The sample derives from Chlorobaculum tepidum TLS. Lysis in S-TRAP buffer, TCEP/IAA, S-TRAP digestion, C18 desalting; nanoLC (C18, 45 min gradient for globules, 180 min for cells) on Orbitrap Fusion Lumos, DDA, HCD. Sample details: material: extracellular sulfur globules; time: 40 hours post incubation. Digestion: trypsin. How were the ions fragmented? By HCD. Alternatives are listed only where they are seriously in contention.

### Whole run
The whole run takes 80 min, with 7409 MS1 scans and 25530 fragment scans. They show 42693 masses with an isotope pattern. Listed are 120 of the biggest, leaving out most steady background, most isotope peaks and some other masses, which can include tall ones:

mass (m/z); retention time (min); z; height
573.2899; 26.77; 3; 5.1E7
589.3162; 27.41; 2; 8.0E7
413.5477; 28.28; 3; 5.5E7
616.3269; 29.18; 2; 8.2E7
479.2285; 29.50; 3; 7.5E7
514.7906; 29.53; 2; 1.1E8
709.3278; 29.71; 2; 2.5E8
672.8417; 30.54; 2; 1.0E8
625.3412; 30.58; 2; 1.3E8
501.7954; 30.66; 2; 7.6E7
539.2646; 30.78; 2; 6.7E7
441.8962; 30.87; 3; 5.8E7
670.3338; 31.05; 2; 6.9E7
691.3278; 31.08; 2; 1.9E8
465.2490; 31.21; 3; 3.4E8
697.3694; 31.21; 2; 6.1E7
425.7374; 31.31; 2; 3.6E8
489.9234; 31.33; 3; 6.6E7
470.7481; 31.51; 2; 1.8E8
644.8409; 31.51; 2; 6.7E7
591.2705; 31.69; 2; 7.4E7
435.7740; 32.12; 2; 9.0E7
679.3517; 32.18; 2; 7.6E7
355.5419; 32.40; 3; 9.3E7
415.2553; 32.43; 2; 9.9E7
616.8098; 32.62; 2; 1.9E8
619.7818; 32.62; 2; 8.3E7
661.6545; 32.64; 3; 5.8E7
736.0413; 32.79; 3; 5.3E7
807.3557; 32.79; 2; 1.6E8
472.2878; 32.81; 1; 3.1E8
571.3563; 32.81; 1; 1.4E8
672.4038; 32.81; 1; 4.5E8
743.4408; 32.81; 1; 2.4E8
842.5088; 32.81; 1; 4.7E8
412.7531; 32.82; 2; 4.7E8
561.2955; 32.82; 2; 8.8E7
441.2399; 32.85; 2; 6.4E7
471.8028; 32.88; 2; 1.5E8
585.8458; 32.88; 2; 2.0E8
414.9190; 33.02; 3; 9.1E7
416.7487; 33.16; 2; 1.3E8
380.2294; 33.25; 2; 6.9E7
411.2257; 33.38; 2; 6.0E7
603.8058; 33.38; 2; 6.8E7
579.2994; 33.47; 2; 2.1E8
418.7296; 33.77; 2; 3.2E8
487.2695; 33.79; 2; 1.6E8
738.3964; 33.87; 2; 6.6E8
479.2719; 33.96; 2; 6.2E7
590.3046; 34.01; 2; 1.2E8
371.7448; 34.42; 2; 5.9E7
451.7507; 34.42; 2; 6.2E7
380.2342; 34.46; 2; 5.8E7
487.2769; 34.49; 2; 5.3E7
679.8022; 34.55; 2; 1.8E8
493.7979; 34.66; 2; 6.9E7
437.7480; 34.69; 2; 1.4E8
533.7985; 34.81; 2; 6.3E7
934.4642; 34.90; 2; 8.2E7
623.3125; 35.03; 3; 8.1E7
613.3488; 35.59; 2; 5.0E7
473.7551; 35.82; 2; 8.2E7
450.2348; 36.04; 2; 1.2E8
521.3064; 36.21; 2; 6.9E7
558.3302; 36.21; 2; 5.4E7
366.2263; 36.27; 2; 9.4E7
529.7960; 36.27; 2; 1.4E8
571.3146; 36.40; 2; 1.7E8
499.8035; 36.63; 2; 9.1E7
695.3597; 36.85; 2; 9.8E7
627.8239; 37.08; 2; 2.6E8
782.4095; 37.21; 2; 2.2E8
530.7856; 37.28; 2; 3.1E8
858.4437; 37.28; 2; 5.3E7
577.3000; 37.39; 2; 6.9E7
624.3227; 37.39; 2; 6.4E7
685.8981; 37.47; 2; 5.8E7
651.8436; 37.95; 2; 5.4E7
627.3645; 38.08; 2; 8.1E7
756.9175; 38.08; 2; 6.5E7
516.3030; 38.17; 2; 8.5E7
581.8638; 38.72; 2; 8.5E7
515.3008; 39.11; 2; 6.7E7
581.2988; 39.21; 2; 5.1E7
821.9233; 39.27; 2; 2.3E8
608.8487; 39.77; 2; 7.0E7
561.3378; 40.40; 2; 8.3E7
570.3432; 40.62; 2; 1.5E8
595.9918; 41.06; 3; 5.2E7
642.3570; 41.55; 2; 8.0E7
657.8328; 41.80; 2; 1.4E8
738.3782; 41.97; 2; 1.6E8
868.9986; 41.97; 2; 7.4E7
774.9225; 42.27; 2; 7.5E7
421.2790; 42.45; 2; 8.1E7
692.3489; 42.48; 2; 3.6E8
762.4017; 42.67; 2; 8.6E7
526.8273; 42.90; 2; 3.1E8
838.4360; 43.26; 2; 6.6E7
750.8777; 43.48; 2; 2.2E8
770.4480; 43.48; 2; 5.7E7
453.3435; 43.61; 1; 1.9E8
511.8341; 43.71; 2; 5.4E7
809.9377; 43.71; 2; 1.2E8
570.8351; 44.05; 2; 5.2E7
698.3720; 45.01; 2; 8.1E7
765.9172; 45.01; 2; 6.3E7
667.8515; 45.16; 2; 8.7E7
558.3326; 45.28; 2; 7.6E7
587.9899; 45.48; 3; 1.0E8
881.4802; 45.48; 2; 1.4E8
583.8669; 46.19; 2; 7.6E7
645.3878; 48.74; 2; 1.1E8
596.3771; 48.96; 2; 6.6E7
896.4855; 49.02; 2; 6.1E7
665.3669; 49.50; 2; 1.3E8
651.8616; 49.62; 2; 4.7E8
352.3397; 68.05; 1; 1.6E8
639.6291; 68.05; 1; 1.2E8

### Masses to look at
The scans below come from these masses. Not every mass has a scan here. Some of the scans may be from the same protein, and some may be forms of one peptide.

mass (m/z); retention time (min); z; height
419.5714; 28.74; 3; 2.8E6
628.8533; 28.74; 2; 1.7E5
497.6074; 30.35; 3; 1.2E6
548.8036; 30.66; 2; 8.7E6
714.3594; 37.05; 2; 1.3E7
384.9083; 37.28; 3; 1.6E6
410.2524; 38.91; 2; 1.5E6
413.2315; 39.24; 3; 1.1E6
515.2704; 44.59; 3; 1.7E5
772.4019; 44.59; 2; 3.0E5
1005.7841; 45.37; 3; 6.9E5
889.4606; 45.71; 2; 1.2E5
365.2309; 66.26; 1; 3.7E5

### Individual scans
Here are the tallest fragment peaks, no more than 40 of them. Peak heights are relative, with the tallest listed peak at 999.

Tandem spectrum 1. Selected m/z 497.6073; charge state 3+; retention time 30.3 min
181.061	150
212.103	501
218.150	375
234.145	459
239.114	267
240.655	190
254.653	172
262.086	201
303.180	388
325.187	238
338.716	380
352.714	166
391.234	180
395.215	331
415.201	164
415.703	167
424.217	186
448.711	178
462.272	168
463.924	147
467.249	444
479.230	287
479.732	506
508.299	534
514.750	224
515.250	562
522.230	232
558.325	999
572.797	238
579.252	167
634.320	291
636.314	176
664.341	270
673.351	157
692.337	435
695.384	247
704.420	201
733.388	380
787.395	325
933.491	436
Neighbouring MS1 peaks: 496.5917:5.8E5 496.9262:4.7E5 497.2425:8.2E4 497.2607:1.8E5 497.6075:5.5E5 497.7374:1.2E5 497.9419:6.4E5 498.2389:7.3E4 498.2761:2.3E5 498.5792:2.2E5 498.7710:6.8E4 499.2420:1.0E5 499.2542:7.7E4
Candidates:
1. THRLPVNDPNISK, probability 99%
From: Uncharacterized protein (CT2069, Q8KAT6)
Peak identities:
int(PN) 212.103
y(2) 234.145
b(2) 239.114
b(4)^2 254.653
b(5)^2 303.180
int(PNI) 325.187
b(6)^2 352.714
b(3) 395.215
y(12)^3 463.924
b(8)^2 467.249
b(4) 508.299
y(5) 558.325
b(10)^2 572.797
b(12)-17^2 664.341
y(6) 673.351
y(12)^2 695.384
b(6) 704.420
y(7) 787.395
b(8) 933.491
Probable second peptide in the scan: NM(+15.99)VGDAPFK [z=2] - b(2) 262.086, y(3) 391.234, y(4) 462.272, y(6) 634.320, y(7) 733.388

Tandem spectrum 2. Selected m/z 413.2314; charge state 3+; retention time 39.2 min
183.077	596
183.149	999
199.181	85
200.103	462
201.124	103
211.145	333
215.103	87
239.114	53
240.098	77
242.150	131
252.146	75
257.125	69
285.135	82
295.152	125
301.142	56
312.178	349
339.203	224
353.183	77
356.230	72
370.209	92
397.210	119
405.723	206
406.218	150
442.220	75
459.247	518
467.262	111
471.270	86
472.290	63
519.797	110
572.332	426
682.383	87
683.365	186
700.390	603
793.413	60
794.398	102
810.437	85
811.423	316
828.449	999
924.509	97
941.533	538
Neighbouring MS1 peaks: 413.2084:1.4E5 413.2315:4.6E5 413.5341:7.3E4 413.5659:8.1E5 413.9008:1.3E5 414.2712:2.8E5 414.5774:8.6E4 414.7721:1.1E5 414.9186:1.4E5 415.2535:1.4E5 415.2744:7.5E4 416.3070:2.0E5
Candidates:
1. AQPLQQLFHR, probability 99%
From: Uncharacterized protein (CT2069, Q8KAT6)
Peak identities:
b(2)-17 183.077
int(PL-28) 183.149
b(2) 200.103
int(PL) 211.145
int(LQ) 242.150
int(QQ) 257.125
int(FH) 285.135
y(2)-17 295.152
y(2) 312.178
int(QPL) 339.203
int(LQQ) 370.209
y(6)-17^2 406.218
y(3)-17 442.220
y(3) 459.247
int(QPLQ) 467.262
y(7)^2 471.270
y(8)^2 519.797
y(4) 572.332
y(5)-17 683.365
y(5) 700.390
y(6)-17 811.423
y(6) 828.449
y(7)-17 924.509
y(7) 941.533

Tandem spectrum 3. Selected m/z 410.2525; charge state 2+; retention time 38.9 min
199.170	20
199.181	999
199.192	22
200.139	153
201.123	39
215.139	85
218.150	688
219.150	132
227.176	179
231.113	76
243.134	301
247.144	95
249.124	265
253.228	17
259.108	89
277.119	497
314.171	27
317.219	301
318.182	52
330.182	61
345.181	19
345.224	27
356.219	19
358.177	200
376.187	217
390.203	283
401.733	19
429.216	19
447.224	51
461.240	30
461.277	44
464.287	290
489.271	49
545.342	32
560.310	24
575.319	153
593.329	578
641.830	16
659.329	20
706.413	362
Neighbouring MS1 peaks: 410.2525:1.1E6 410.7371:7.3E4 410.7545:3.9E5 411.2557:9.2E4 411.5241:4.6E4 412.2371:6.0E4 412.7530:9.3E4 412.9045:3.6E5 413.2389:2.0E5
Candidates:
1. LLEFVAK, probability 99%
From: Uncharacterized protein (CT1304, Q8KCV6)
Peak identities:
a(2) 199.181
y(2)-18 200.139
y(2)-17 201.123
int(LE-28) 215.139
y(2) 218.150
int(FV-28) 219.150
b(2) 227.176
int(LE) 243.134
int(FV) 247.144
int(EF-28) 249.124
int(EF-18) 259.108
int(EF) 277.119
y(3) 317.219
int(FVA) 318.182
b(3) 356.219
int(EFV-18) 358.177
int(EFV) 376.187
int(LEF) 390.203
int(EFVA) 447.224
y(4) 464.287
int(LEFV) 489.271
y(5)-18 575.319
y(5) 593.329
y(6) 706.413

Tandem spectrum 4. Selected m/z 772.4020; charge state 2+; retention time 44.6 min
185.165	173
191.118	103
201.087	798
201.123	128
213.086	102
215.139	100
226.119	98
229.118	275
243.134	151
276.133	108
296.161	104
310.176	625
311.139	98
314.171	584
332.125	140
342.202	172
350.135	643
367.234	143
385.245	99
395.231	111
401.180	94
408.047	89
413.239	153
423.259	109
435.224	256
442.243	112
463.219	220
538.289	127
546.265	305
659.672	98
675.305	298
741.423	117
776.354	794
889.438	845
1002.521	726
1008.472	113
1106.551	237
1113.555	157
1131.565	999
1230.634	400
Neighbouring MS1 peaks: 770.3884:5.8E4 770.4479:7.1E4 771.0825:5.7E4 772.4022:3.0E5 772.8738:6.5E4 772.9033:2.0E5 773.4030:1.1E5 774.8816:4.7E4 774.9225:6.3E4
Candidates:
1. EALVELLTEQNER, probability 99%
From: Putative cysteine ligase BshC (bshC, Q8KC68)
Peak identities:
b(2) 201.087
int(VE-28) 201.123
int(LT) 215.139
int(VE) 229.118
int(EL) 243.134
b(3)-18 296.161
b(3) 314.171
int(LVE) 342.202
a(4) 385.245
b(4)-18 395.231
y(3)-17 401.180
b(4) 413.239
y(4) 546.265
y(5) 675.305
y(6) 776.354
y(7) 889.438
y(8) 1002.521
y(9)-18 1113.555
y(9) 1131.565
y(10) 1230.634

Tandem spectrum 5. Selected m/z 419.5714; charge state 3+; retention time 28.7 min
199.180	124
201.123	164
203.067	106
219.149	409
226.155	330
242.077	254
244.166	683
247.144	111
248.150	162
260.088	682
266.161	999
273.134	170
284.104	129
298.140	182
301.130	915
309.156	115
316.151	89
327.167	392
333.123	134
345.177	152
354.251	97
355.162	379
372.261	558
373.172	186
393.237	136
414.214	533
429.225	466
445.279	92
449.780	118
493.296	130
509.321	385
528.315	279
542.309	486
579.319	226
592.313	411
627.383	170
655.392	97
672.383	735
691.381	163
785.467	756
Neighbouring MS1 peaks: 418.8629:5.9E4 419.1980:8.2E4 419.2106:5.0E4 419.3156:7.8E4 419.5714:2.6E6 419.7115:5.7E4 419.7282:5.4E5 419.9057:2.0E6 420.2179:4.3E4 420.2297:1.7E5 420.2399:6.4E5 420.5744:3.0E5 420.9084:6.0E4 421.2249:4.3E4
Candidates:
1. VGDSIIYHKPK, probability 99%
From: Uncharacterized protein (CT2069, Q8KAT6)
Peak identities:
y(2)-18 226.155
int(GDS-18) 242.077
y(2) 244.166
int(GDS) 260.088
int(DSI-18) 298.140
int(DSI) 316.151
y(3)-18 354.251
y(3) 372.261
int(GDSI) 373.172
y(6)^2 393.237
int(IYH) 414.214
int(YHK) 429.225
y(7)^2 449.780
y(8)^2 493.296
y(4) 509.321
int(IYHK) 542.309
y(10)^2 579.319
y(5) 672.383
y(6) 785.467

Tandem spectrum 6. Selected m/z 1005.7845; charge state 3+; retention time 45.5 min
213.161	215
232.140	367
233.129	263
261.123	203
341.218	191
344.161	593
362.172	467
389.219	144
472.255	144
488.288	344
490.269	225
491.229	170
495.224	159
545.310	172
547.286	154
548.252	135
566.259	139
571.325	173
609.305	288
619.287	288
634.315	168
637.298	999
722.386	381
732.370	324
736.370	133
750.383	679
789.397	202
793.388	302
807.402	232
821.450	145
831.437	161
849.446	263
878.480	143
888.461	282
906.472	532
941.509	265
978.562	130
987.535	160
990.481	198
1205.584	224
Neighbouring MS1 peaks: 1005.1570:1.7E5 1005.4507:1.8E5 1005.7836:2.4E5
Candidates: no peptide assigned

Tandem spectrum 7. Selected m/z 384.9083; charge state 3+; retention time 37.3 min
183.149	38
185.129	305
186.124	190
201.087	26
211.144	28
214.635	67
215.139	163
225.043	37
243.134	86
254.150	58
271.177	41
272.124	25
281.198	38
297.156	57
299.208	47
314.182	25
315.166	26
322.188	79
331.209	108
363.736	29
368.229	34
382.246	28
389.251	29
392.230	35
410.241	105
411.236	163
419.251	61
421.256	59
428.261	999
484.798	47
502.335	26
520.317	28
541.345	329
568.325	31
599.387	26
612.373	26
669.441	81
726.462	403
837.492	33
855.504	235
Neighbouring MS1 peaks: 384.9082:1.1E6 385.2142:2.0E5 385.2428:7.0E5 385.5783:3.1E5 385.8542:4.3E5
Candidates:
1. LALEGKLPGVR, probability 99%
From: Small ribosomal subunit protein uS14 (rpsN, Q8KAI5)
Peak identities:
int(LP-28) 183.149
b(2) 185.129
int(GK) 186.124
int(LP) 211.144
y(4)^2 214.635
int(LE-28) 215.139
int(LE) 243.134
int(PGV) 254.150
y(5)^2 271.177
int(EGK-18) 297.156
int(GKL) 299.208
y(3)-17 314.182
int(EGK) 315.166
y(3) 331.209
y(7)^2 363.736
y(4)-17 411.236
y(8)-18^2 419.251
y(4) 428.261
y(9)^2 484.798
y(10)^2 520.317
y(5) 541.345
b(6) 612.373
y(6) 669.441
y(7) 726.462
y(8)-18 837.492
y(8) 855.504

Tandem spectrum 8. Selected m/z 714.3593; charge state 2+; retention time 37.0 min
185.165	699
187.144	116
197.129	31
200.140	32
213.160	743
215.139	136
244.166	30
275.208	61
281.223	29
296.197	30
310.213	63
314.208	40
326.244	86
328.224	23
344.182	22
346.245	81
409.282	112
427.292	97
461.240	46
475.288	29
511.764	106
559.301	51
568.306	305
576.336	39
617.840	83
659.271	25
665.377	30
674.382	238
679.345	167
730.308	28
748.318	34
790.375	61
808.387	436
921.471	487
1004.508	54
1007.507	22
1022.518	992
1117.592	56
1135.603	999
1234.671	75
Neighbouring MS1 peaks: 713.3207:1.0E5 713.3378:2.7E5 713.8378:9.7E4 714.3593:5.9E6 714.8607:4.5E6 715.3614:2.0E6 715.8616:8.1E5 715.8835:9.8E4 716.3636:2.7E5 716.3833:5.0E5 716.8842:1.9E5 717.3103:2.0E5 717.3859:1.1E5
Candidates:
1. QYYTDVAETLPK, probability 60%
2. none of these, probability 40%
From: Hydroxylamine reductase (hcp, Q8KBT4), if the peptide is right
Peak identities:
y(2) 244.166

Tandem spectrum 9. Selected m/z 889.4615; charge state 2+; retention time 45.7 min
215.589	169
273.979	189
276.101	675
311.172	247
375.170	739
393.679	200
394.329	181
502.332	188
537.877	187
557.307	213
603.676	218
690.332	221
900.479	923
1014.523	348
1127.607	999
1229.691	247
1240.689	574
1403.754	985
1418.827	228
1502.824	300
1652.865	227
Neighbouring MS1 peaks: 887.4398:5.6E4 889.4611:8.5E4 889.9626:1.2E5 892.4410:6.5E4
Candidates:
1. M(+15.99)QVYILNPLSEAEVR, probability 99%
From: Replication-associated recombination protein A (CT0757, Q8KED2)
Peak identities:
b(2) 276.101
b(3)-64 311.172
b(3) 375.170
y(8) 900.479
y(9) 1014.523
y(10) 1127.607
y(11) 1240.689
y(12) 1403.754
y(13) 1502.824

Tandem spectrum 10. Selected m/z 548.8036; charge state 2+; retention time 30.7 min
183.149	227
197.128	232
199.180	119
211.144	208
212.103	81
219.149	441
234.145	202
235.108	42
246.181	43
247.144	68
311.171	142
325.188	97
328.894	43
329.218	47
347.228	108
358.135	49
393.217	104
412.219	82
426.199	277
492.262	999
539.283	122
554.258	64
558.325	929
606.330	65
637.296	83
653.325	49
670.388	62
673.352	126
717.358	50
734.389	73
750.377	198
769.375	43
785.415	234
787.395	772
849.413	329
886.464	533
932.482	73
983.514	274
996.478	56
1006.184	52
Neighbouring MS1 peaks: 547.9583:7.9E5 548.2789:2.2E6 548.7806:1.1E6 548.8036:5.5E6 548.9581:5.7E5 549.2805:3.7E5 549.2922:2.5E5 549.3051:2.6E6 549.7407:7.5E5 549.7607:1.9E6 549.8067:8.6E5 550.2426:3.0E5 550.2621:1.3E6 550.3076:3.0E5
Against scan 1, the neutral mass is about 394.21 Da lighter. Recurring here: that scan's y(2), y(5), y(6) and y(7). Shifted by that mass: scan 1's b(8) to 539.283 (b(5) here).
Candidates:
1. LPVNDPNISK, probability 99%
From: Uncharacterized protein (CT2069, Q8KAT6)
Peak identities:
a(2) 183.149
int(PV) 197.128
b(2) 211.144
int(PN) 212.103
y(2) 234.145
int(PVN) 311.171
int(PNI) 325.188
y(3)-18 329.218
y(3) 347.228
int(PNIS) 412.219
int(PVND) 426.199
y(9)^2 492.262
b(5) 539.283
y(5) 558.325
int(PVNDPN) 637.296
y(6) 673.352
b(7) 750.377
y(7) 787.395
y(8) 886.464
b(9)-18 932.482
y(9) 983.514
Probable second peptide in the scan: VFDQNVM(+15.99)VK [z=2] - y(2) 246.181, b(2) 247.144, y(3) 393.217, y(5) 606.330, y(6) 734.389, y(7) 849.413, y(8) 996.478

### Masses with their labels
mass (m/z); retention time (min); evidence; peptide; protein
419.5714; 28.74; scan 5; VGDSIIYHKPK; Uncharacterized protein (Q8KAT6)
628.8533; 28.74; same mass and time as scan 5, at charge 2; VGDSIIYHKPK; Uncharacterized protein (Q8KAT6)
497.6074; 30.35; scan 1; THRLPVNDPNISK; Uncharacterized protein (Q8KAT6)
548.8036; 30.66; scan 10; LPVNDPNISK; Uncharacterized protein (Q8KAT6)
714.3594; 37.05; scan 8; QYYTDVAETLPK (uncertain); hcp, if the peptide is right
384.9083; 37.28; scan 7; LALEGKLPGVR; rpsN
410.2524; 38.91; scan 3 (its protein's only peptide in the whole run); LLEFVAK; Uncharacterized protein (Q8KCV6) (rests on one peptide)
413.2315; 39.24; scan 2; AQPLQQLFHR; Uncharacterized protein (Q8KAT6)
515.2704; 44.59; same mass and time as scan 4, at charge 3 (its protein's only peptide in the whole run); EALVELLTEQNER; bshC (rests on one peptide)
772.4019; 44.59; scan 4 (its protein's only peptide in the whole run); EALVELLTEQNER; bshC (rests on one peptide)
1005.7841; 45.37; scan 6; unknown; -
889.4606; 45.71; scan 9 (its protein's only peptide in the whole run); M(+15.99)QVYILNPLSEAEVR; Replication-associated recombination protein A (Q8KED2) (rests on one peptide)
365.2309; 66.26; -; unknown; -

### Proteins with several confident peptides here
- Scans 1, 2, 5 and 10: 4 peptides of Uncharacterized protein (CT2069, Q8KAT6). These scans cover residues 20-30 and 79-101 of its 106 residues.